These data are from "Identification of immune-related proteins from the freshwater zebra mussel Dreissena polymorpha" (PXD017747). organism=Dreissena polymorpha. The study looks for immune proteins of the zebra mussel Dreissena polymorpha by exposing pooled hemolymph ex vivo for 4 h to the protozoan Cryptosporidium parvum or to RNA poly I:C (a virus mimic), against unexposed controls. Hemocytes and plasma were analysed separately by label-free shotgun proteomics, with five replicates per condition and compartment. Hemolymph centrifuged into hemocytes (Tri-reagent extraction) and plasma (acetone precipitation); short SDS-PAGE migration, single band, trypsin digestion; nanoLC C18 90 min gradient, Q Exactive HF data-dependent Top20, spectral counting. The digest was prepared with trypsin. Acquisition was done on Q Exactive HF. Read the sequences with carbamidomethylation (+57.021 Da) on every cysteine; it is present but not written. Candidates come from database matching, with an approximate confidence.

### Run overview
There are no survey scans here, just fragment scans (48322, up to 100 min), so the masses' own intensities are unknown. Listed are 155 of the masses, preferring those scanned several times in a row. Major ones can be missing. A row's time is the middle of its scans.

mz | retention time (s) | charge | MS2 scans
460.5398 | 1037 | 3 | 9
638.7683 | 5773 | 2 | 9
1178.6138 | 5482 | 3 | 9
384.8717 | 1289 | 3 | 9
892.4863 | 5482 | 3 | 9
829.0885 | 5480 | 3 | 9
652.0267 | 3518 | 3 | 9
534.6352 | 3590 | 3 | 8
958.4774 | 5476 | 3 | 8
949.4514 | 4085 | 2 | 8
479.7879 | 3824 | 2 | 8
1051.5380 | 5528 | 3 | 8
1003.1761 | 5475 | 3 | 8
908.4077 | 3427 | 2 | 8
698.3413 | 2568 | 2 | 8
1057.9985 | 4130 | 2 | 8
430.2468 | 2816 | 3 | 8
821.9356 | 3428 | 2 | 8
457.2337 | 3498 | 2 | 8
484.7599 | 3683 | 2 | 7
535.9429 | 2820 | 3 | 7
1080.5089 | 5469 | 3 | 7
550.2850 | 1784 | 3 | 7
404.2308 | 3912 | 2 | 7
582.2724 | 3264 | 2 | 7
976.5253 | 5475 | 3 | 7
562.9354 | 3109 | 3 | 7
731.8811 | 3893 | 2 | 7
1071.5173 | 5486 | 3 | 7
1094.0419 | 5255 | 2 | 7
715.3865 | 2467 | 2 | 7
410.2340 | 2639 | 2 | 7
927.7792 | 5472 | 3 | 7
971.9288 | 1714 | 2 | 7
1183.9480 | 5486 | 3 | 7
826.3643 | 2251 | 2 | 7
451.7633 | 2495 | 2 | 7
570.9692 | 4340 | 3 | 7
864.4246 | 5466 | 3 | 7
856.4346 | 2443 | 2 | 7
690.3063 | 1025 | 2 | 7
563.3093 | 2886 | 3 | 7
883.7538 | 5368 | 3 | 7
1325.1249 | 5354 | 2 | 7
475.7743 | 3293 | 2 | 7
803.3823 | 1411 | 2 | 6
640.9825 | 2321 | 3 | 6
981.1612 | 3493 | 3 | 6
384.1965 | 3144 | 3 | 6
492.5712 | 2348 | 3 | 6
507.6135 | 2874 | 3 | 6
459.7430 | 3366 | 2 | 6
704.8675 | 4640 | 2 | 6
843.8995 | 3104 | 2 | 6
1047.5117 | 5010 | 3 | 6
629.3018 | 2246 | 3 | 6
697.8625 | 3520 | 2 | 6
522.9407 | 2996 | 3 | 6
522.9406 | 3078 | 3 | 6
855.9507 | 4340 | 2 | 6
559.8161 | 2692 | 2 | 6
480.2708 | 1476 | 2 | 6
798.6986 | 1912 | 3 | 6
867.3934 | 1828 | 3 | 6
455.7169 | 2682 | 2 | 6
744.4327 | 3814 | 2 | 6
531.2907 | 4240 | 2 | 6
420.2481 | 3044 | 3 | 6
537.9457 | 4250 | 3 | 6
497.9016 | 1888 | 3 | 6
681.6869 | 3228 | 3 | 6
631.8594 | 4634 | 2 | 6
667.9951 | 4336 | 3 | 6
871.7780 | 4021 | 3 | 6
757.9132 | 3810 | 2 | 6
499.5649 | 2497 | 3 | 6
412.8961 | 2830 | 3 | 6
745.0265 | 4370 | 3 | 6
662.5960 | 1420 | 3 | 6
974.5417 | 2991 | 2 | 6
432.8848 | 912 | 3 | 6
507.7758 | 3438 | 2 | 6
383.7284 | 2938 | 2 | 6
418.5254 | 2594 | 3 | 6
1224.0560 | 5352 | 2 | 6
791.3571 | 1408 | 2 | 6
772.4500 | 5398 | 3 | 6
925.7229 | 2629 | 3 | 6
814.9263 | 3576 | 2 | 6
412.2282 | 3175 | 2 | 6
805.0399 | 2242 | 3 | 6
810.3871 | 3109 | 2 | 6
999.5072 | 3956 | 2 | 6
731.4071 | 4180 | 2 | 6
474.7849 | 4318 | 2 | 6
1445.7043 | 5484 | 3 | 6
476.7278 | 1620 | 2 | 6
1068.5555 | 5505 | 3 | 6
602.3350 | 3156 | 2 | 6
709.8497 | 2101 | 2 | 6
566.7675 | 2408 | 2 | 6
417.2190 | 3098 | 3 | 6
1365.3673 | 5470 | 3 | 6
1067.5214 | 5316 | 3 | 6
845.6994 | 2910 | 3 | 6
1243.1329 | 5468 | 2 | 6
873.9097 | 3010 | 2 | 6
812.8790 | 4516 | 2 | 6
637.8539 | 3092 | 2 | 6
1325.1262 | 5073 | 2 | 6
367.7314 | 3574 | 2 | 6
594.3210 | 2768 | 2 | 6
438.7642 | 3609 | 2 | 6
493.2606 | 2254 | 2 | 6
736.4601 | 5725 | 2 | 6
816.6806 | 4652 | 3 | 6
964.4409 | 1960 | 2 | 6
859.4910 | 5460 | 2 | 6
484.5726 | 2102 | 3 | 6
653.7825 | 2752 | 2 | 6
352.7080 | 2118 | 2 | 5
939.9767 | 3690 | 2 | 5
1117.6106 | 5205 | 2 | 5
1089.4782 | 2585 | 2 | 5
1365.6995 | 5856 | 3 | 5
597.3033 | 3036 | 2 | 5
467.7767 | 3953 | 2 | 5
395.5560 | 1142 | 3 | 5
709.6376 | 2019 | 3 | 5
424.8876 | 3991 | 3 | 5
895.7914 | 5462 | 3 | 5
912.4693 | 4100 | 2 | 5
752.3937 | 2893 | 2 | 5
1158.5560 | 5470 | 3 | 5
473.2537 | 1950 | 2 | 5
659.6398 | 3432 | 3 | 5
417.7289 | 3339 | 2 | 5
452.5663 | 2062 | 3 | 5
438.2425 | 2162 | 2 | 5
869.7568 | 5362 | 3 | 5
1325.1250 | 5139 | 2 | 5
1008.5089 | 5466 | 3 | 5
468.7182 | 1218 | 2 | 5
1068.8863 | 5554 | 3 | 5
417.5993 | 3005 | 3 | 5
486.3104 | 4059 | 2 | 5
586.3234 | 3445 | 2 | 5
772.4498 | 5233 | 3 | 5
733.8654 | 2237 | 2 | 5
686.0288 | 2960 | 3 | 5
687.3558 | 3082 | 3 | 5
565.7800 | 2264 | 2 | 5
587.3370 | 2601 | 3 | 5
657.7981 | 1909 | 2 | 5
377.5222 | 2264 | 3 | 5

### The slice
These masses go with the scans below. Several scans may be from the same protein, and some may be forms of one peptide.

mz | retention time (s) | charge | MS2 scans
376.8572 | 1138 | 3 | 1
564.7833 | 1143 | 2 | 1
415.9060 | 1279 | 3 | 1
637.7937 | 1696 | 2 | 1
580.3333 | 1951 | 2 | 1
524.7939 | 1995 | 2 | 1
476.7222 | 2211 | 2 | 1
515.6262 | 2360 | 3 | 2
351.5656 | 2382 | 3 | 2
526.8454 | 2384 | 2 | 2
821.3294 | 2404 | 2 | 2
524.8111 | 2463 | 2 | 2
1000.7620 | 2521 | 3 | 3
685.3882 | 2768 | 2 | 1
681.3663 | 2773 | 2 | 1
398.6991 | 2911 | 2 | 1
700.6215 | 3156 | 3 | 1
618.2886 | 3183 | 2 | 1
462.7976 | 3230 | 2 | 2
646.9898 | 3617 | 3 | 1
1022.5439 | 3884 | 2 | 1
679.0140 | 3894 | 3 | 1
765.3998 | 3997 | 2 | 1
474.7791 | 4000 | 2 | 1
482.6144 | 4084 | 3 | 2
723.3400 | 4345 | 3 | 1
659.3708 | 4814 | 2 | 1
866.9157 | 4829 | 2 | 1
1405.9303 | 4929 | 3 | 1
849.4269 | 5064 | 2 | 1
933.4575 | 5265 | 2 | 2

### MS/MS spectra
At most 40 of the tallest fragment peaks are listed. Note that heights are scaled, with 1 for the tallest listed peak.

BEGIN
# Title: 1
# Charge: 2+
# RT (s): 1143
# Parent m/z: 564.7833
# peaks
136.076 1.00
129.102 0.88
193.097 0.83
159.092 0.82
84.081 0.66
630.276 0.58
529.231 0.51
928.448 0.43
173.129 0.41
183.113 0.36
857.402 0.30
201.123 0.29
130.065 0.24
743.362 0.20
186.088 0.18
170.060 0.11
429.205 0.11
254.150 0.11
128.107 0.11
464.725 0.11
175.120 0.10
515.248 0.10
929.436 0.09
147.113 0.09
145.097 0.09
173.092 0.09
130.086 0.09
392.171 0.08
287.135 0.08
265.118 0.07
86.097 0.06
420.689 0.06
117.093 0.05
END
Fragment ions:
  175.120 y1+
  392.171 y3+
  529.231 y4+
  630.276 y5+
  743.362 y6+
  857.402 y7+
  429.205 y7++
  928.448 y8+
  464.725 y8++
  515.248 y9++
  201.123 b2+
  420.689 y7-NH3++
  183.113 b2-H2O+
  254.150 b3-H2O+
  173.129 a2+
  145.097 internal TA-CO
  173.092 internal TA
  186.088 internal AN
  287.135 internal TAN
  86.097 Imm-L/I
Best match: VTANLTHCGR
Assignment confidence: high, 99%
From: KY-like immunoglobulin-like domain-containing protein (DPMN_098173, A0A9D4LD64)

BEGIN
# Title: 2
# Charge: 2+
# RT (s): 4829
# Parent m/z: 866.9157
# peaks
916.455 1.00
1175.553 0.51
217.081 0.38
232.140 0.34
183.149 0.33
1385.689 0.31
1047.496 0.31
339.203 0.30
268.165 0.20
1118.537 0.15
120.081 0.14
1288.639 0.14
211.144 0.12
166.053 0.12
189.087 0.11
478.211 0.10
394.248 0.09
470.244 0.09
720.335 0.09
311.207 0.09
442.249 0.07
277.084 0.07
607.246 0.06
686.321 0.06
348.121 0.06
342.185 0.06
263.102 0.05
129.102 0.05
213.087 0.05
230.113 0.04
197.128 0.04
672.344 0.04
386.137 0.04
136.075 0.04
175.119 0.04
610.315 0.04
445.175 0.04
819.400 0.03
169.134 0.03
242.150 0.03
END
Fragment ions:
  175.119 y1+
  232.140 y2+
  478.211 y4+
  607.246 y5+
  720.335 y6+
  819.400 y7+
  916.455 y8+
  1047.496 y9+
  1118.537 y10+
  1175.553 y11+
  1288.639 y12+
  1385.689 y13+
  217.081 b2+
  348.121 b3+
  445.175 b4+
  686.321 b7+
  189.087 a2+
  169.134 internal PV-CO
  183.149 internal PL-CO
  197.128 internal PV
  211.144 internal PL
  242.150 internal LGA
  268.165 internal PLG
  339.203 internal PLGA
  342.185 internal MPL
  470.244 internal PLGAM
Best match: SEMPLGAMPVLEMDGR
Assignment confidence: fairly high, 90%
From: Glutathione S-transferase (DPMN_004073, A0A9D4MPN1)

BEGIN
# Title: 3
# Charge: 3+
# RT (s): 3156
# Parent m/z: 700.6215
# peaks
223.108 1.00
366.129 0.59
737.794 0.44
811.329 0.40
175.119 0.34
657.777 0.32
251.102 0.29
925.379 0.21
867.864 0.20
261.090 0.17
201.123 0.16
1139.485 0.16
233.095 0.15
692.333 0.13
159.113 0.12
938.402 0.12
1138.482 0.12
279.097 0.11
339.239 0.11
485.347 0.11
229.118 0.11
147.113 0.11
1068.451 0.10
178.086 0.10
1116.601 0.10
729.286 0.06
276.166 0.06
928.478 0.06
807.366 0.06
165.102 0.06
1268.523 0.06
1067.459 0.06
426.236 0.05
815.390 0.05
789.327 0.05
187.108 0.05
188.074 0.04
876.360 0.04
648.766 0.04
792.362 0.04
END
Fragment ions:
  175.119 y1+
  657.777 y12++
  737.794 y13++
  811.329 y14++
  867.864 y15++
  925.379 y16++
  251.102 b2+
  366.129 b3+
  789.327 y6-NH3+
  876.360 y7-NH3+
  648.766 y12-H2O++
  729.286 y13-NH3++
  233.095 b2-H2O+
  223.108 a2+
  201.123 internal DL-CO
  229.118 internal DL
  279.097 internal YD
Best match: SYDLFCGSGGYSAECRDR
Assignment confidence: fairly high, 90%
From: Sushi domain-containing protein (DPMN_031693, A0A9D4RI95)

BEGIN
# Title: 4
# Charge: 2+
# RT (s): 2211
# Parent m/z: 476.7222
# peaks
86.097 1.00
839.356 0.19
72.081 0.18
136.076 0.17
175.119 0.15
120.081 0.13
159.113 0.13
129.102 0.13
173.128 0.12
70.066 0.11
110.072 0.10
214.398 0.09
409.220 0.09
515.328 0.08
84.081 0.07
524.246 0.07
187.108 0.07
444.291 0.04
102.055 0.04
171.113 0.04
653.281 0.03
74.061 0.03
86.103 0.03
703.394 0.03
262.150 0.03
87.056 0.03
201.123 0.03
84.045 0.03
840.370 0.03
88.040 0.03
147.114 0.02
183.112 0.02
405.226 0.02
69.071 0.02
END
Fragment ions:
  175.119 y1+
  262.150 y2+
  409.220 y3+
  524.246 y4+
  653.281 y5+
  839.356 y7+
  171.113 b2+
  84.045 Imm-E-H2O
  86.097 Imm-L/I
  88.040 Imm-D
  102.055 Imm-E
  120.081 Imm-F
Best match: IGEEDFSR
Assignment confidence: high, 99%
From: DUF1907 domain-containing protein (DPMN_014888, A0A9D4NAI6)

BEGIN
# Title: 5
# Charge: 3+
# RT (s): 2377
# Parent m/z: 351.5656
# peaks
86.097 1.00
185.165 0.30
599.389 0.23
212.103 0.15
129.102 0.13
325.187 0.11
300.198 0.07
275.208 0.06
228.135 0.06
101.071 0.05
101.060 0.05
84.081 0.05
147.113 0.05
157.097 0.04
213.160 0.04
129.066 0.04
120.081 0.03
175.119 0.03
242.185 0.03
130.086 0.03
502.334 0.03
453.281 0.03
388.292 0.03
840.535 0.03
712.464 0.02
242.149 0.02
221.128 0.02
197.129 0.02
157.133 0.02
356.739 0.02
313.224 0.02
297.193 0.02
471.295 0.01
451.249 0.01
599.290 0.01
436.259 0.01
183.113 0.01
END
Fragment ions:
  147.113 y1+
  275.208 y2+
  388.292 y3+
  502.334 y4+
  599.389 y5+
  300.198 y5++
  712.464 y6+
  356.739 y6++
  840.535 y8+
  213.160 b2+
  129.102 y1-H2O+
  130.086 y1-NH3+
  185.165 a2+
  242.185 a3+
  101.071 internal GA-CO
  129.066 internal GA
  157.097 internal VG
  212.103 internal PN
  228.135 internal NI
  242.149 internal GAL
  325.187 internal LPN
  453.281 internal PNIK
  84.081 Imm-K-NH3
  86.097 Imm-L/I
Best match: LVGALPNIKK
Assignment confidence: high, 99%
From: Glutathione S-transferase (DPMN_004073, A0A9D4MPN1)

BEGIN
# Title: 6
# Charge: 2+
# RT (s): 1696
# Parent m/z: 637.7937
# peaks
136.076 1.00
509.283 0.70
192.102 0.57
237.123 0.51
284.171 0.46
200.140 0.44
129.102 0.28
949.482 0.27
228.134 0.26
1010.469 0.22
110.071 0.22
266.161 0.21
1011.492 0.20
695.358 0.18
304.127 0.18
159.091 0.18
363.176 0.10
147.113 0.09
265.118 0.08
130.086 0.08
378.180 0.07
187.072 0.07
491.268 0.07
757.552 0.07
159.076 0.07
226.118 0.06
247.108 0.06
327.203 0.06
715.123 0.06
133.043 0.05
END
Fragment ions:
  147.113 y1+
  284.171 y2+
  509.283 y4+
  695.358 y5+
  1010.469 y8+
  265.118 b2+
  129.102 y1-H2O+
  130.086 y1-NH3+
  266.161 y2-H2O+
  247.108 b2-H2O+
  304.127 b3-H2O+
  237.123 a2+
  159.076 internal TG
  187.072 internal GE
  226.118 internal PQ
  363.176 internal PQH
  110.071 Imm-H
  136.076 Imm-Y
  159.091 Imm-W
Best match: YTGEEWPQHK
Assignment confidence: high, 99%
From: Glutathione S-transferase (DPMN_004073, A0A9D4MPN1)

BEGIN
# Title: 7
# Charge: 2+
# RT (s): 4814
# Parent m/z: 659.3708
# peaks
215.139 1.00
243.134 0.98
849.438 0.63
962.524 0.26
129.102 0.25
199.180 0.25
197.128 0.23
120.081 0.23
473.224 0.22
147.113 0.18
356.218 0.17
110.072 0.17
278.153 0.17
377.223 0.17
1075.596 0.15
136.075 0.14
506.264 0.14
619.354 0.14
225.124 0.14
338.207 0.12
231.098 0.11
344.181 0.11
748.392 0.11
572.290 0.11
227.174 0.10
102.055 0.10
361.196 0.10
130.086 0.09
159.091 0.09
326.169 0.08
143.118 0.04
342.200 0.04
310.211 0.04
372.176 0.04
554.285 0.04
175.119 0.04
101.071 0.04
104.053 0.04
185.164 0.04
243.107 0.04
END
Fragment ions:
  147.113 y1+
  278.153 y2+
  377.223 y3+
  506.264 y4+
  619.354 y5+
  748.392 y6+
  849.438 y7+
  962.524 y8+
  243.134 b2+
  356.218 b3+
  129.102 y1-H2O+
  130.086 y1-NH3+
  225.124 b2-H2O+
  338.207 b3-H2O+
  102.055 a1+
  215.139 a2+
  199.180 internal LL-CO
  227.174 internal LL
  231.098 internal TE
  326.169 internal ITE-H2O
  342.200 internal IEV
  344.181 internal ITE
  372.176 internal EIE
  473.224 internal TEIE
  104.053 Imm-M
Best match: ELLITEIEVMK
Assignment confidence: high, 99%
From: non-specific serine/threonine protein kinase (DPMN_004239, A0A9D4MPZ4)

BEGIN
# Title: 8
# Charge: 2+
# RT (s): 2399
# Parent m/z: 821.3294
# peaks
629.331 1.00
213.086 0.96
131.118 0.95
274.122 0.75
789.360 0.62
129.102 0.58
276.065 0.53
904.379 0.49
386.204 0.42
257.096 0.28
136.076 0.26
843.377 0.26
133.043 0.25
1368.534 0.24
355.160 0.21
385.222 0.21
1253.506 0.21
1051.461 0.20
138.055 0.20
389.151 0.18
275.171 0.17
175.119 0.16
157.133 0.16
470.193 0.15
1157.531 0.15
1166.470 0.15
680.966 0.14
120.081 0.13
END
Fragment ions:
  275.171 y2+
  629.331 y5+
  789.360 y6+
  904.379 y7+
  1051.461 y8+
  1166.470 y9+
  1253.506 y10+
  1368.534 y11+
  274.122 b2+
  389.151 b3+
  129.102 y1-H2O+
  385.222 y3-H2O+
  386.204 y3-NH3+
  276.065 internal CD
  355.160 internal PEQ
  120.081 Imm-F
  133.043 Imm-C(cam)
Best match: LCDSDFDCPEQQK
Assignment confidence: high, 99%
From: Kielin/chordin-like protein (DPMN_076864, A0A9D4BNS7)

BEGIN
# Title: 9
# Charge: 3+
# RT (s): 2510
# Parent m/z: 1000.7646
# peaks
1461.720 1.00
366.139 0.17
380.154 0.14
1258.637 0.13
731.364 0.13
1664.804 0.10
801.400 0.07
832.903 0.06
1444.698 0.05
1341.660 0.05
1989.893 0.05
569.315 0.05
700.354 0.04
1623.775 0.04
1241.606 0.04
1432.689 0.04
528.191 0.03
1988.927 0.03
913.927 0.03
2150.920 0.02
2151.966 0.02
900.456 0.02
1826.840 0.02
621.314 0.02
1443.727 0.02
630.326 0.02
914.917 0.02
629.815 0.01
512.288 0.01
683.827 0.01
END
Fragment ions: -
Best match: none found

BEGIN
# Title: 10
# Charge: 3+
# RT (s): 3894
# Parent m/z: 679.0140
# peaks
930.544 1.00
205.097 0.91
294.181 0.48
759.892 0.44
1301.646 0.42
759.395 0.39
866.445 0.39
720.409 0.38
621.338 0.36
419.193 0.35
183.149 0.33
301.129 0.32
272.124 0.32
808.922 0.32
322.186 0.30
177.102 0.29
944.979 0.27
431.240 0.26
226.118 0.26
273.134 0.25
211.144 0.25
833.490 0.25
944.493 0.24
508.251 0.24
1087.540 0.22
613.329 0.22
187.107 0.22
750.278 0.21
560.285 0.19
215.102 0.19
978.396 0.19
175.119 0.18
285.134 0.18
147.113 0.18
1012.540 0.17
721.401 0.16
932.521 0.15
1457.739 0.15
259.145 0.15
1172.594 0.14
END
Fragment ions:
  147.113 y1+
  294.181 y2+
  431.240 y3+
  560.285 y4+
  1012.540 y8+
  613.329 y10++
  759.395 y12++
  808.922 y13++
  866.445 y14++
  944.493 y16++
  205.097 b2+
  419.193 b4+
  944.979 b16++
  1457.739 b13-H2O+
  177.102 a2+
  183.149 internal PL-CO
  187.107 internal VD-CO
  211.144 internal PL
  215.102 internal VD
  272.124 internal GVD
  285.134 internal HF
  759.892 y12++ M+1
Best match: FGVDVYEGRPLLEEHFK
Assignment confidence: high, 99%
From: Glutathione S-transferase (DPMN_004073, A0A9D4MPN1)

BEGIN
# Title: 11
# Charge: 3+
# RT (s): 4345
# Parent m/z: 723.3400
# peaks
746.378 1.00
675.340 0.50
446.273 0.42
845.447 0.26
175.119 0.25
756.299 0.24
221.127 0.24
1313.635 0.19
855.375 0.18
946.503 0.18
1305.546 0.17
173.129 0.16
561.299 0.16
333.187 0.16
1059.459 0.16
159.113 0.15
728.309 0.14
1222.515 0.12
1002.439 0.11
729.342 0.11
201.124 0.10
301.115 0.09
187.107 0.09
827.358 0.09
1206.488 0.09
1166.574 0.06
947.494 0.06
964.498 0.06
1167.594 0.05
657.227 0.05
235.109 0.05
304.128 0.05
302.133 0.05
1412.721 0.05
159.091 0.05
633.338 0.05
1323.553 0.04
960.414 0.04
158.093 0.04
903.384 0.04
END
Fragment ions:
  175.119 y1+
  333.187 y3+
  446.273 y4+
  561.299 y5+
  675.340 y6+
  746.378 y7+
  845.447 y8+
  946.503 y9+
  1166.574 y11+
  1313.635 y12+
  1412.721 y13+
  187.107 b2+
  302.133 b3+
  756.299 b7+
  855.375 b8+
  1002.439 b9+
  1059.459 b10+
  1222.515 b11+
  1323.553 b12+
  158.093 y1-NH3+
  729.342 y7-NH3+
  1305.546 b12-H2O+
  159.113 a2+
  173.129 internal TV-CO
  201.124 internal TV
  301.115 internal AND
Best match: VSDAMDHVFGYTVANDLSAR
Assignment confidence: high, 99%
From: Fumarylacetoacetase-like C-terminal domain-containing protein (DPMN_010756, A0A9D4MZA8)

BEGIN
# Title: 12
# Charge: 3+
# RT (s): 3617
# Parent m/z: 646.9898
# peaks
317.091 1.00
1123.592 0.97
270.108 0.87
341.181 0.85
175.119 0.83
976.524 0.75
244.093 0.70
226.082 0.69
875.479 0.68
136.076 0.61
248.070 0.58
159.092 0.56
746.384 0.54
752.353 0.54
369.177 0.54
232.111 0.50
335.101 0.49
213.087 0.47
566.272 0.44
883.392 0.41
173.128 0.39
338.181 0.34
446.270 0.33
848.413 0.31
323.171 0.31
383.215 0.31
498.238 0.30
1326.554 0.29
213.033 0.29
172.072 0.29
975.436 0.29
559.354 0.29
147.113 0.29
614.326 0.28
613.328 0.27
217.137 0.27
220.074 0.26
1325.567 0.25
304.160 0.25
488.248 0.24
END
Fragment ions:
  147.113 y1+
  446.270 y4+
  559.354 y5+
  875.479 y8+
  976.524 y9+
  1123.592 y10+
  746.384 y14++
  248.070 b2+
  335.101 b3+
  317.091 b3-H2O+
  220.074 a2+
  270.108 internal PDG
  369.177 internal PDGV
Best match: SCSIPDGVFTGCVLNGKK
Assignment confidence: fairly high, 90%
From: Kielin/chordin-like protein (DPMN_076864, A0A9D4BNS7)

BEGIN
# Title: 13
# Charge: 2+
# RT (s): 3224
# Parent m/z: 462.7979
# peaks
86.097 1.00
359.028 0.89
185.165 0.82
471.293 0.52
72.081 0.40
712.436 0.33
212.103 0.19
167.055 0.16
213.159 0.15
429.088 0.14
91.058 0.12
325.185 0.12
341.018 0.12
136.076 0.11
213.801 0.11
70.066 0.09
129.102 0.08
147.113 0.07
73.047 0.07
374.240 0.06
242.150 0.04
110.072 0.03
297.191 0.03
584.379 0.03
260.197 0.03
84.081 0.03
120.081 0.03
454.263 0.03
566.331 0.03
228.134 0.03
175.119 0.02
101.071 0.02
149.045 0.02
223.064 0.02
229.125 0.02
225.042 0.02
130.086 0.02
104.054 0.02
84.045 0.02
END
Against scan 5, the neutral mass is about 128.09 Da lighter. Recurring here: that scan's b2+ and y1+. Moved by the same mass: scan 5's y3+ to 260.197 (y2+ here), y4+ to 374.240 (y3+ here), y5+ to 471.293 (y4+ here), y6+ to 584.379 (y5+ here), y8+ to 712.436 (y7+ here).
Fragment ions:
  147.113 y1+
  260.197 y2+
  374.240 y3+
  471.293 y4+
  584.379 y5+
  712.436 y7+
  213.159 b2+
  129.102 y1-H2O+
  130.086 y1-NH3+
  454.263 y4-NH3+
  185.165 a2+
  212.103 internal PN
  228.134 internal NI
  242.150 internal GAL
  325.185 internal LPN
  70.066 Imm-P
  72.081 Imm-V
  84.081 Imm-K-NH3
  86.097 Imm-L/I
Best match: LVGALPNIK
Assignment confidence: high, 99%
From: Glutathione S-transferase (DPMN_004073, A0A9D4MPN1)

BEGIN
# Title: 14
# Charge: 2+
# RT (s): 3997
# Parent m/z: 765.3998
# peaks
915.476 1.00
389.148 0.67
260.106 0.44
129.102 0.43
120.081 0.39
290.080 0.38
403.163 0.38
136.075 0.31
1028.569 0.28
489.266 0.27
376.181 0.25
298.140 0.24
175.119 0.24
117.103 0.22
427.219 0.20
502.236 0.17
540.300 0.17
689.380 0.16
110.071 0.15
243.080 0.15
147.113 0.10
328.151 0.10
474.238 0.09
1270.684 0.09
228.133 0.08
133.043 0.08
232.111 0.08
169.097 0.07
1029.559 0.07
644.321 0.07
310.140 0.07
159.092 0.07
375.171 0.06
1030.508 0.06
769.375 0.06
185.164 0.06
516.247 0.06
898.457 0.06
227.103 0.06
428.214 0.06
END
Fragment ions:
  147.113 y1+
  376.181 y3+
  489.266 y4+
  689.380 y6+
  915.476 y8+
  1028.569 y9+
  1270.684 y11+
  260.106 b2+
  389.148 b3+
  502.236 b4+
  129.102 y1-H2O+
  898.457 y8-NH3+
  232.111 a2+
  474.238 a4+
  227.103 internal PE
  228.133 internal IN
  290.080 internal CE
  310.140 internal PET-H2O
  328.151 internal PET
  403.163 internal CEI
  427.219 internal PETV
  516.247 internal CEIL
  540.300 internal PETVI
  133.043 Imm-C(cam)
Best match: VCEILPETVINDK
Assignment confidence: high, 99%
From: Importin N-terminal domain-containing protein (DPMN_172139, A0A9D4IFS8)

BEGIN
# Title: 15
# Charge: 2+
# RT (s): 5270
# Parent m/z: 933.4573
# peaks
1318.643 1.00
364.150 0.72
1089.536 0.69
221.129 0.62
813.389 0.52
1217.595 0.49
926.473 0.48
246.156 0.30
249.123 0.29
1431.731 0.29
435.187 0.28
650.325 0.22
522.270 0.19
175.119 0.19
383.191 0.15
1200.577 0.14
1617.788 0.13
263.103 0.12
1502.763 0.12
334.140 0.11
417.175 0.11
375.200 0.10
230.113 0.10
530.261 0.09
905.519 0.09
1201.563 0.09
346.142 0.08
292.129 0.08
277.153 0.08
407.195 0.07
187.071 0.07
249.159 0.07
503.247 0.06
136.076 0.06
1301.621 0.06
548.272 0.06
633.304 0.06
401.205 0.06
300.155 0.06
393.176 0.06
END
Fragment ions:
  175.119 y1+
  246.156 y2+
  375.200 y3+
  522.270 y4+
  650.325 y5+
  813.389 y6+
  926.473 y7+
  1089.536 y8+
  1217.595 y9+
  1318.643 y10+
  1431.731 y11+
  334.140 b3+
  435.187 b4+
  548.272 b5+
  633.304 y5-NH3+
  1200.577 y9-NH3+
  1301.621 y10-NH3+
  417.175 b4-H2O+
  530.261 b5-H2O+
  407.195 a4+
  230.113 internal TQ
  249.159 internal YL-CO
  263.103 internal FD
  277.153 internal YL
  292.129 internal QY
  346.142 internal FDT-H2O
  364.150 internal FDT
  393.176 internal TQY
  136.076 Imm-Y
Best match: AFDTLTQYLYQFEAR
Assignment confidence: medium, 75%
Alternative assignments: other (very low, 25%)

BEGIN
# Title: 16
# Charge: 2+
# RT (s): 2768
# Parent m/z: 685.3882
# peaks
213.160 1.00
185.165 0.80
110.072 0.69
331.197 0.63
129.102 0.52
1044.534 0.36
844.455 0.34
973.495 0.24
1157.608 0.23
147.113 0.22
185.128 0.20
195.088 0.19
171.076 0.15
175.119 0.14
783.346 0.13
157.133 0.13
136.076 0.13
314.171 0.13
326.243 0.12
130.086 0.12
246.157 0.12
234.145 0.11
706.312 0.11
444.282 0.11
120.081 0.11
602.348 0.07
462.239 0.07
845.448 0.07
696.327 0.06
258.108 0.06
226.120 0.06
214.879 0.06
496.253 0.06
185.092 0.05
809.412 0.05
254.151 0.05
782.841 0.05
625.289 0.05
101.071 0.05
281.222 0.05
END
Fragment ions:
  147.113 y1+
  234.145 y2+
  331.197 y3+
  444.282 y4+
  602.348 y6+
  844.455 y9+
  973.495 y10+
  1044.534 y11+
  1157.608 y12+
  213.160 b2+
  326.243 b3+
  129.102 y1-H2O+
  130.086 y1-NH3+
  314.171 y3-NH3+
  185.165 a2+
  157.133 internal IA-CO
  185.092 internal PS
  185.128 internal IA
  258.108 internal AEG
  101.071 Imm-Q
Best match: IVIAEGGQGTLPSK
Assignment confidence: high, 99%
From: Uncharacterized protein (DPMN_003942, A0A9D4MPV1)

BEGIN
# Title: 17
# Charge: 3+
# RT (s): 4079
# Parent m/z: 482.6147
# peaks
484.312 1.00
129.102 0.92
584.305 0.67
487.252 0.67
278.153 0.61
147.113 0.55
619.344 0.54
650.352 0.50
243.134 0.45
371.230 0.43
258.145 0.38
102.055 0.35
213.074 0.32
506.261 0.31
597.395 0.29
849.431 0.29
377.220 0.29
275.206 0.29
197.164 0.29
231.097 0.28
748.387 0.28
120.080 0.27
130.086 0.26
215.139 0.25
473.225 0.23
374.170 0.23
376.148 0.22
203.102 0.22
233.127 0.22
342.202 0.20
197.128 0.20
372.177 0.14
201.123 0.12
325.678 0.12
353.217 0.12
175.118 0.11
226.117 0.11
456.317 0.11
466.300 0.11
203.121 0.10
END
Against scan 7, this peptide measures about 128.10 Da heavier. The peaks in common include scan 7's y1+, y2+, y3+, y4+, y5+, y6+ and y7+. Shifted by that mass: that scan's b2+ to 371.230 (b3+ here), b3+ to 484.312 (b4+ here).
Fragment ions:
  147.113 y1+
  278.153 y2+
  377.220 y3+
  506.261 y4+
  619.344 y5+
  748.387 y6+
  849.431 y7+
  258.145 b2+
  371.230 b3+
  484.312 b4+
  597.395 b5+
  129.102 y1-H2O+
  130.086 y1-NH3+
  353.217 b3-H2O+
  466.300 b4-H2O+
  456.317 a4+
  197.128 internal IT-H2O
  203.102 internal TE-CO
  215.139 internal IT
  231.097 internal TE
  243.134 internal EL
  342.202 internal IEV
  372.177 internal EIE
  473.225 internal TEIE
  102.055 Imm-E
Best match: KELLITEIEVMK
Assignment confidence: high, 99%
From: non-specific serine/threonine protein kinase (DPMN_004239, A0A9D4MPZ4)

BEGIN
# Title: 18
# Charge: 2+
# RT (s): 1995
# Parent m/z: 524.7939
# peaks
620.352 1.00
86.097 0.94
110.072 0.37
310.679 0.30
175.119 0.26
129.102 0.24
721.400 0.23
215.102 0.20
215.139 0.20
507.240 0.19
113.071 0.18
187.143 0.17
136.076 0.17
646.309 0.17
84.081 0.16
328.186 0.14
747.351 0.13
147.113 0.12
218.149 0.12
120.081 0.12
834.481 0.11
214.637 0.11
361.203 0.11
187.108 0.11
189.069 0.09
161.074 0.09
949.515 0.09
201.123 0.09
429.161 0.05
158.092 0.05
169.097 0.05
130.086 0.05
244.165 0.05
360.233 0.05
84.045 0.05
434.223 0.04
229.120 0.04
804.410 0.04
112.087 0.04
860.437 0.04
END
Fragment ions:
  175.119 y1+
  360.233 y3+
  620.352 y5+
  310.679 y5++
  721.400 y6+
  361.203 y6++
  834.481 y7+
  949.515 y8+
  215.102 b2+
  328.186 b3+
  158.092 y1-NH3+
  187.108 a2+
  187.143 internal LT-CO
  215.139 internal LT
  84.081 Imm-K-NH3
  86.097 Imm-L/I
  112.087 Imm-R-NH3
  136.076 Imm-Y
Best match: VDLTPYKGR
Assignment confidence: high, 99%
From: KY-like immunoglobulin-like domain-containing protein (DPMN_098173, A0A9D4LD64)

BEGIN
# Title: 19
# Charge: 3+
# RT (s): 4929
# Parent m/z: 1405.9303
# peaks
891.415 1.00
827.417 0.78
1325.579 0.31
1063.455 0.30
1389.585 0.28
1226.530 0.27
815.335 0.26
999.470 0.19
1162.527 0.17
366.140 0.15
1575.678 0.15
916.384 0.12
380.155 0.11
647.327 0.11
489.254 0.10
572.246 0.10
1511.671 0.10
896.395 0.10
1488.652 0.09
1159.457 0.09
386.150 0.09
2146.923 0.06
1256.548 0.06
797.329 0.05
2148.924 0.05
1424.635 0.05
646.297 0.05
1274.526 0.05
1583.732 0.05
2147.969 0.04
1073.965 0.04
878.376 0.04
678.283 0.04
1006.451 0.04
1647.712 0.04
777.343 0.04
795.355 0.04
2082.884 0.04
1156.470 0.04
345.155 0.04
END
Fragment ions: -
Best match: not identified

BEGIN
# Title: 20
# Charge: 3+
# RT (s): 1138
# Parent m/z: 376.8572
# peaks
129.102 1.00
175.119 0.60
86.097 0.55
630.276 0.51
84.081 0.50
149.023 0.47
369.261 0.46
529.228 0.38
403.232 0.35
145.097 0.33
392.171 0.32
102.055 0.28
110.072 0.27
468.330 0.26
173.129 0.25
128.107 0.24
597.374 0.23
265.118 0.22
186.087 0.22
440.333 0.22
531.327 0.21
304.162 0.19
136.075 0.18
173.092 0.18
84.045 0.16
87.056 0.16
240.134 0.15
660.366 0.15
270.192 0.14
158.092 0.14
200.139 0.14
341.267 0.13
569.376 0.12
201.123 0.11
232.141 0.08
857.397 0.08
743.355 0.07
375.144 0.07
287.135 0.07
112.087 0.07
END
Same neutral mass as scan 1, at another charge and at about the same time. The peaks in common include that scan's b2+, y1+, y3+, y4+, y5+, y6+ and y7+.
Fragment ions:
  175.119 y1+
  232.141 y2+
  392.171 y3+
  529.228 y4+
  265.118 y4++
  630.276 y5+
  743.355 y6+
  857.397 y7+
  201.123 b2+
  158.092 y1-NH3+
  375.144 y3-NH3+
  173.129 a2+
  287.135 internal TAN
  86.097 Imm-L/I
  87.056 Imm-N
  110.072 Imm-H
  112.087 Imm-R-NH3
Best match: VTANLTHCGR
Assignment confidence: high, 99%
From: KY-like immunoglobulin-like domain-containing protein (DPMN_098173, A0A9D4LD64)

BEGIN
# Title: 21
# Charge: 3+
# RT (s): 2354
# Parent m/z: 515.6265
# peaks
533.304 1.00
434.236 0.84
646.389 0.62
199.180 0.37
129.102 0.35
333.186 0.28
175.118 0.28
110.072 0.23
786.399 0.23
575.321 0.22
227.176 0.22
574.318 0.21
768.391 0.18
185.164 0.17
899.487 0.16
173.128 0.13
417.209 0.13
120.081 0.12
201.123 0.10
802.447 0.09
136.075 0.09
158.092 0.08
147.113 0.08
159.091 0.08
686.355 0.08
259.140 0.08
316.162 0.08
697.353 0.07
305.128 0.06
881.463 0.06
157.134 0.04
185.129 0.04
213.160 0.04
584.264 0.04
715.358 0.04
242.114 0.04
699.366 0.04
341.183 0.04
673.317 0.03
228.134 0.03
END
Fragment ions:
  175.118 y1+
  333.186 y3+
  434.236 y4+
  533.304 y5+
  646.389 y6+
  185.129 b2+
  699.366 b7+
  786.399 b8+
  899.487 b9+
  158.092 y1-NH3+
  259.140 y2-NH3+
  316.162 y3-NH3+
  417.209 y4-NH3+
  341.183 b7-H2O++
  768.391 b8-H2O+
  881.463 b9-H2O+
  157.134 a2+
  173.128 internal SI-CO
  185.164 internal IV-CO
  199.180 internal II-CO
  201.123 internal SI
  213.160 internal IV
  227.176 internal II
Best match: IAKEEGASIIVTGTR
Assignment confidence: high, 99%
From: UspA domain-containing protein (DPMN_004528, A0A9D4MRG4)

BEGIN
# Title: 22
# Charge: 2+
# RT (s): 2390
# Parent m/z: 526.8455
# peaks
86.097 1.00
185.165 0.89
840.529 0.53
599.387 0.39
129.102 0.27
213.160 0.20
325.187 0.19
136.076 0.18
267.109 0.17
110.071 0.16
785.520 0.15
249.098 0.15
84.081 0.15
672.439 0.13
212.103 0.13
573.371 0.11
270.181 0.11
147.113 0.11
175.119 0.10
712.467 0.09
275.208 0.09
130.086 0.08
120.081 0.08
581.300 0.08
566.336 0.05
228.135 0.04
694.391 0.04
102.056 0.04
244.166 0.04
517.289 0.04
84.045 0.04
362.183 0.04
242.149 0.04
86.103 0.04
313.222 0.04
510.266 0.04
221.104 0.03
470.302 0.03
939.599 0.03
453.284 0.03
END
Same neutral mass as scan 5, at another charge and at about the same time. Shared peaks include scan 5's b2+, y1+, y2+, y5+, y6+ and y8+.
Fragment ions:
  147.113 y1+
  275.208 y2+
  599.387 y5+
  712.467 y6+
  840.529 y8+
  939.599 y9+
  470.302 y9++
  213.160 b2+
  270.181 b3+
  129.102 y1-H2O+
  130.086 y1-NH3+
  185.165 a2+
  212.103 internal PN
  228.135 internal NI
  242.149 internal GAL
  325.187 internal LPN
  453.284 internal PNIK
  84.081 Imm-K-NH3
  86.097 Imm-L/I
Best match: LVGALPNIKK
Assignment confidence: high, 99%
From: Glutathione S-transferase (DPMN_004073, A0A9D4MPN1)

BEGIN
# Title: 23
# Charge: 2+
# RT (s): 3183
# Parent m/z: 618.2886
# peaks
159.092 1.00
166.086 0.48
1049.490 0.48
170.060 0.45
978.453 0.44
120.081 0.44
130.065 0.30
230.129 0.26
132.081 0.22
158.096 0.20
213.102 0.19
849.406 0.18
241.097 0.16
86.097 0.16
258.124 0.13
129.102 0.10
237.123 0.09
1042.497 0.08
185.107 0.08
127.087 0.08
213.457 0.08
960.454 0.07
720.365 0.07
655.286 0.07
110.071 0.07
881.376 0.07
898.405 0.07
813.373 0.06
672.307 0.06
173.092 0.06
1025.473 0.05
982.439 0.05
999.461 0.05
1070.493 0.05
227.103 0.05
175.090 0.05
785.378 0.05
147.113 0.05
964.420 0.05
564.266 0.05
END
Fragment ions:
  166.086 y1+
  237.123 y2+
  564.266 y5+
  720.365 y6+
  849.406 y7+
  978.453 y8+
  1049.490 y9+
  258.124 b2+
  672.307 b5+
  898.405 b7+
  999.461 b8+
  1070.493 b9+
  655.286 b5-NH3+
  881.376 b7-NH3+
  230.129 a2+
  1042.497 a9+
  173.092 internal TA
  227.103 internal PE
  120.081 Imm-F
  159.092 Imm-W
Best match: WAEERPETAF
Assignment confidence: high, 99%
From: Glutathione S-transferase (DPMN_004073, A0A9D4MPN1)

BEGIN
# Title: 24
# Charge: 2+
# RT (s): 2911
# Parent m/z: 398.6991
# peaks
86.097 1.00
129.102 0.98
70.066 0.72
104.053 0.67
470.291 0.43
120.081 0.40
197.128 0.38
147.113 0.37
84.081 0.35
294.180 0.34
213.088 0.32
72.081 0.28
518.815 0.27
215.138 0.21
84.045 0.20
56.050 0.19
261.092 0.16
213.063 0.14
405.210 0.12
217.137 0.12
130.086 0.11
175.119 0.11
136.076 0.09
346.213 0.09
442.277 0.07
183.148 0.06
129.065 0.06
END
Fragment ions: -
Best match: not identified

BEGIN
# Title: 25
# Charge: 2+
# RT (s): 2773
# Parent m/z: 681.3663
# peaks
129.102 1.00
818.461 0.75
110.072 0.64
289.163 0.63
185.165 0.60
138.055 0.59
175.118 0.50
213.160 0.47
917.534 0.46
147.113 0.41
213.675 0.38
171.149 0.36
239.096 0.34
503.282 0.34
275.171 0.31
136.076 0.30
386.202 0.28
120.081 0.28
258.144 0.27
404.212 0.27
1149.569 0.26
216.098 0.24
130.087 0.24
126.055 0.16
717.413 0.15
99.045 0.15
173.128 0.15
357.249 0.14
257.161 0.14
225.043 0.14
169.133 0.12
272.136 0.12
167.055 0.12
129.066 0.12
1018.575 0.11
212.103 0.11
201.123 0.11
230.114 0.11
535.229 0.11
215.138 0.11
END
Fragment ions:
  147.113 y1+
  275.171 y2+
  404.212 y3+
  503.282 y4+
  717.413 y6+
  818.461 y7+
  917.534 y8+
  1018.575 y9+
  129.066 b2+
  230.114 b3+
  129.102 y1-H2O+
  130.087 y1-NH3+
  257.161 y2-H2O+
  258.144 y2-NH3+
  386.202 y3-H2O+
  212.103 b3-H2O+
Best match: AGTNTVTTLVEQK
Assignment confidence: high, 99%
From: 60S ribosomal protein L7a (DPMN_156138, A0A9D4J7A4)

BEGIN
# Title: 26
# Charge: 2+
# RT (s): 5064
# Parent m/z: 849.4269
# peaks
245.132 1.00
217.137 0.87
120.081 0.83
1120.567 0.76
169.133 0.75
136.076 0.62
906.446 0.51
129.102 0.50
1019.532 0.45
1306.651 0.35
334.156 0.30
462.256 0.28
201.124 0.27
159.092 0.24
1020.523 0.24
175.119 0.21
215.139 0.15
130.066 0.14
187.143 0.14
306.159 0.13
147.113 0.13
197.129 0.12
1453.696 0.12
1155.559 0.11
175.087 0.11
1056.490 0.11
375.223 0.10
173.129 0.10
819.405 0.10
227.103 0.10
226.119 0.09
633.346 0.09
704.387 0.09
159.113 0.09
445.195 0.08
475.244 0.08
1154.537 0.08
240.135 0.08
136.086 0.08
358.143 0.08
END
Fragment ions:
  147.113 y1+
  375.223 y3+
  462.256 y4+
  704.387 y6+
  819.405 y7+
  906.446 y8+
  1019.532 y9+
  1120.567 y10+
  1306.651 y11+
  1453.696 y12+
  245.132 b2+
  129.102 y1-H2O+
  217.137 a2+
  173.129 internal IS-CO
  187.143 internal TI-CO
  197.129 internal TI-H2O
  201.124 internal IS
  215.139 internal TI
  306.159 internal FW-CO
  334.156 internal FW
  445.195 internal ISDE
  120.081 Imm-F
  159.092 Imm-W
Best match: LMFWTISDELSVEK
Assignment confidence: high, 99%
From: Uncharacterized protein (DPMN_056120, A0A9D4CSU8)

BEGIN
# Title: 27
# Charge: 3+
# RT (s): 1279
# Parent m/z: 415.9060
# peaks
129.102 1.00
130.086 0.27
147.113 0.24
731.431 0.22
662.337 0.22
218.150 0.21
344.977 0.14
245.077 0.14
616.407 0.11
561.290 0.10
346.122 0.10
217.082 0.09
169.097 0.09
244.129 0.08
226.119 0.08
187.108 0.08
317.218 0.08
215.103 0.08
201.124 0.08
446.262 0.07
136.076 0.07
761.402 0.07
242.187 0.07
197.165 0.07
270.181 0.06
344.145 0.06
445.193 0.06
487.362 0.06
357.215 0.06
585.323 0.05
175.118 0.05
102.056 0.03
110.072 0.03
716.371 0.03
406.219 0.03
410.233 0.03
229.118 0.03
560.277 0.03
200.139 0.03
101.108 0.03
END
Fragment ions: -
Best match: unknown

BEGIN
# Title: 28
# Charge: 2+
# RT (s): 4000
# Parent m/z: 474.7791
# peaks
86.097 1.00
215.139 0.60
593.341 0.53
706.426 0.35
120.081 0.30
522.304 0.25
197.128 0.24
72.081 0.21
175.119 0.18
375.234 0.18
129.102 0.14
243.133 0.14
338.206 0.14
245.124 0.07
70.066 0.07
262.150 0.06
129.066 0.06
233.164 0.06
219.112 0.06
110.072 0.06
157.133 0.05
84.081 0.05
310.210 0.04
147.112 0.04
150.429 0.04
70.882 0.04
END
Fragment ions:
  175.119 y1+
  262.150 y2+
  375.234 y3+
  522.304 y4+
  593.341 y5+
  706.426 y6+
  243.133 b2+
  245.124 y2-NH3+
  338.206 b3-H2O+
  215.139 a2+
  219.112 internal AF
  86.097 Imm-L/I
  120.081 Imm-F
Best match: EIIAFISR
Assignment confidence: high, 99%
From: Fumarylacetoacetase-like C-terminal domain-containing protein (DPMN_010756, A0A9D4MZA8)

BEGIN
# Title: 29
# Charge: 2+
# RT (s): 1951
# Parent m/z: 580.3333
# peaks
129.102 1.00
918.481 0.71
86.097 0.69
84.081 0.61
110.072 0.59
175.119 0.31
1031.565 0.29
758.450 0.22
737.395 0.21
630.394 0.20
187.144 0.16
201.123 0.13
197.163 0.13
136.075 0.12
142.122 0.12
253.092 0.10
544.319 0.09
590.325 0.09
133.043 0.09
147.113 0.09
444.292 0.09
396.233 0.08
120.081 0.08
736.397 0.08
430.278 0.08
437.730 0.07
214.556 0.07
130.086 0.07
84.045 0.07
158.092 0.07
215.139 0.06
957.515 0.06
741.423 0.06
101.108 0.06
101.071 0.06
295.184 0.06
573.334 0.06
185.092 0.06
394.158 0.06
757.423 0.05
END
Fragment ions:
  175.119 y1+
  430.278 y4+
  630.394 y6+
  758.450 y7+
  918.481 y8+
  1031.565 y9+
  158.092 y1-NH3+
  741.423 y7-NH3+
  101.108 a1+
  84.045 Imm-Q-NH3
  84.081 Imm-K-NH3
  86.097 Imm-L/I
  101.071 Imm-Q
  133.043 Imm-C(cam)
Best match: KICQSLAIAR
Assignment confidence: high, 99%
From: Glutathione S-transferase (DPMN_004073, A0A9D4MPN1)

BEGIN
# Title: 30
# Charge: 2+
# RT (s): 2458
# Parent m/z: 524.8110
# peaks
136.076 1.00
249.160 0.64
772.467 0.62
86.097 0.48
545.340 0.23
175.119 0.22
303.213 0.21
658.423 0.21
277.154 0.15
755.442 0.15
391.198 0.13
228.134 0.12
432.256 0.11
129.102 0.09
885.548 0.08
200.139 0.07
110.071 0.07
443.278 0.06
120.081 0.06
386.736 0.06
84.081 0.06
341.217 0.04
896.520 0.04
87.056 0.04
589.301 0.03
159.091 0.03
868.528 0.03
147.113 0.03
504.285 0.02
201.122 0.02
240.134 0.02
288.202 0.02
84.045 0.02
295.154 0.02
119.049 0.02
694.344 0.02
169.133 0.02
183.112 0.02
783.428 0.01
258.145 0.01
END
Fragment ions:
  175.119 y1+
  303.213 y2+
  432.256 y3+
  545.340 y4+
  658.423 y5+
  772.467 y6+
  386.736 y6++
  885.548 y7+
  443.278 y7++
  277.154 b2+
  391.198 b3+
  504.285 b4+
  755.442 y6-NH3+
  868.528 y7-NH3+
  249.160 a2+
  200.139 internal LN-CO
  228.134 internal LN
  240.134 internal EK-H2O
  258.145 internal EK
  341.217 internal LNL
  84.045 Imm-E-H2O
  84.081 Imm-K-NH3
  86.097 Imm-L/I
  87.056 Imm-N
  136.076 Imm-Y
Best match: YLNLIEKR
Assignment confidence: high, 99%
From: Glutathione S-transferase (DPMN_004073, A0A9D4MPN1)

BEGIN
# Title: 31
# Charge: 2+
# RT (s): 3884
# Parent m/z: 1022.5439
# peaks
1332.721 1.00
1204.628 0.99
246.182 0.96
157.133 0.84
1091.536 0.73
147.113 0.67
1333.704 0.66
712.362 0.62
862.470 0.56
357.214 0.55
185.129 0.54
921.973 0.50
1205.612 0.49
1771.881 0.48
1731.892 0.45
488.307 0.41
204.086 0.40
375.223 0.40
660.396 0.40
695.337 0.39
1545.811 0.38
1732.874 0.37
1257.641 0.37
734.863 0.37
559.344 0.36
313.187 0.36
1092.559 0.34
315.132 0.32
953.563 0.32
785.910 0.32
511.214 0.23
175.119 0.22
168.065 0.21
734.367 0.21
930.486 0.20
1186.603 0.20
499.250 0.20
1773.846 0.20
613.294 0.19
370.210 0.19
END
Fragment ions:
  147.113 y1+
  246.182 y2+
  375.223 y3+
  488.307 y4+
  559.344 y5+
  660.396 y6+
  862.470 y8+
  1091.536 y10+
  1204.628 y11+
  1332.721 y12+
  1731.892 y16+
  930.486 y17++
  185.129 b2+
  313.187 b3+
  370.210 b4+
  499.250 b5+
  613.294 b6+
  712.362 b7+
  357.214 y3-H2O+
  1186.603 y11-H2O+
  921.973 y17-NH3++
  695.337 b7-NH3+
  734.367 b14-H2O++
  734.863 b14-NH3++
  157.133 a2+
  315.132 internal QGE
Best match: AIQGENVKLNDAMTALEVK
Assignment confidence: high, 99%
From: C1q domain-containing protein (DPMN_192666, A0A9D3Y545)

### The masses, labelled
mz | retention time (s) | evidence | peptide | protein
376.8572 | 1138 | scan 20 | VTANLTHCGR | KY-like immunoglobulin-like domain-containing protein (A0A9D4LD64)
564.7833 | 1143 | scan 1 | VTANLTHCGR | KY-like immunoglobulin-like domain-containing protein (A0A9D4LD64)
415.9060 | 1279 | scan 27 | unlabelled | -
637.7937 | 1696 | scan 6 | YTGEEWPQHK | Glutathione S-transferase (A0A9D4MPN1)
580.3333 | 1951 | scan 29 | KICQSLAIAR | Glutathione S-transferase (A0A9D4MPN1)
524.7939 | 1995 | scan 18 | VDLTPYKGR | KY-like immunoglobulin-like domain-containing protein (A0A9D4LD64)
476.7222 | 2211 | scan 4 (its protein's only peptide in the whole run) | IGEEDFSR | DUF1907 domain-containing protein (A0A9D4NAI6) (rests on one peptide)
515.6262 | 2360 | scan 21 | IAKEEGASIIVTGTR | UspA domain-containing protein (A0A9D4MRG4)
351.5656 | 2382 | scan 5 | LVGALPNIKK | Glutathione S-transferase (A0A9D4MPN1)
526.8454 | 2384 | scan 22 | LVGALPNIKK | Glutathione S-transferase (A0A9D4MPN1)
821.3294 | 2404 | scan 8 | LCDSDFDCPEQQK | Kielin/chordin-like protein (A0A9D4BNS7)
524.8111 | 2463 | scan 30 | YLNLIEKR | Glutathione S-transferase (A0A9D4MPN1)
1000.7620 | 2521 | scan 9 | unlabelled | -
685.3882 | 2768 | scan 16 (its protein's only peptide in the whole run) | IVIAEGGQGTLPSK | Uncharacterized protein (A0A9D4MPV1) (rests on one peptide)
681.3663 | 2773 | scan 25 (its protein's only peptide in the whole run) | AGTNTVTTLVEQK | 60S ribosomal protein L7a (A0A9D4J7A4) (rests on one peptide)
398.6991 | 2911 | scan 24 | unlabelled | -
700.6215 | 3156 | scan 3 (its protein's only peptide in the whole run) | SYDLFCGSGGYSAECRDR | Sushi domain-containing protein (A0A9D4RI95) (rests on one peptide)
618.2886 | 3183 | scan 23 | WAEERPETAF | Glutathione S-transferase (A0A9D4MPN1)
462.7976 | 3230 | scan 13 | LVGALPNIK | Glutathione S-transferase (A0A9D4MPN1)
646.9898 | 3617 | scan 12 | SCSIPDGVFTGCVLNGKK | Kielin/chordin-like protein (A0A9D4BNS7)
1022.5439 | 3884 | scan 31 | AIQGENVKLNDAMTALEVK | C1q domain-containing protein (A0A9D3Y545)
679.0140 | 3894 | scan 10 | FGVDVYEGRPLLEEHFK | Glutathione S-transferase (A0A9D4MPN1)
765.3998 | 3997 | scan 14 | VCEILPETVINDK | Importin N-terminal domain-containing protein (A0A9D4IFS8)
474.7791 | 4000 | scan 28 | EIIAFISR | Fumarylacetoacetase-like C-terminal domain-containing protein (A0A9D4MZA8)
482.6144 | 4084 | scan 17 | KELLITEIEVMK | non-specific serine/threonine protein kinase (A0A9D4MPZ4)
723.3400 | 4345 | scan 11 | VSDAMDHVFGYTVANDLSAR | Fumarylacetoacetase-like C-terminal domain-containing protein (A0A9D4MZA8)
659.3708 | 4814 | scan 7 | ELLITEIEVMK | non-specific serine/threonine protein kinase (A0A9D4MPZ4)
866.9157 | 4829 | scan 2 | SEMPLGAMPVLEMDGR | Glutathione S-transferase (A0A9D4MPN1)
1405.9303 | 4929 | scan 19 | unlabelled | -
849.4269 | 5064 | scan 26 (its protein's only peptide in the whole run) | LMFWTISDELSVEK | Uncharacterized protein (A0A9D4CSU8) (rests on one peptide)
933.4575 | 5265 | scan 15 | AFDTLTQYLYQFEAR (uncertain) | -

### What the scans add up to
- Scans 1, 18 and 20: 2 peptides of KY-like immunoglobulin-like domain-containing protein (DPMN_098173, A0A9D4LD64). These scans cover residues 52-61 and 189-197 of its 221 residues.
- Scans 2, 5, 6, 10, 13, 22, 23, 29 and 30: 8 peptides of Glutathione S-transferase (DPMN_004073, A0A9D4MPN1). These scans cover residues 34-69, 130-137 and 174-210 of its 210 residues.
- Scans 7 and 17: 2 peptides of non-specific serine/threonine protein kinase (DPMN_004239, A0A9D4MPZ4). These scans cover residues 250-261 of its 486 residues.
- Scans 8 and 12: 2 peptides of Kielin/chordin-like protein (DPMN_076864, A0A9D4BNS7). These scans cover residues 278-290 and 299-316 of its 371 residues.
- Scans 11 and 28: 2 peptides of Fumarylacetoacetase-like C-terminal domain-containing protein (DPMN_010756, A0A9D4MZA8). These scans cover residues 147-166 and 232-239 of its 288 residues.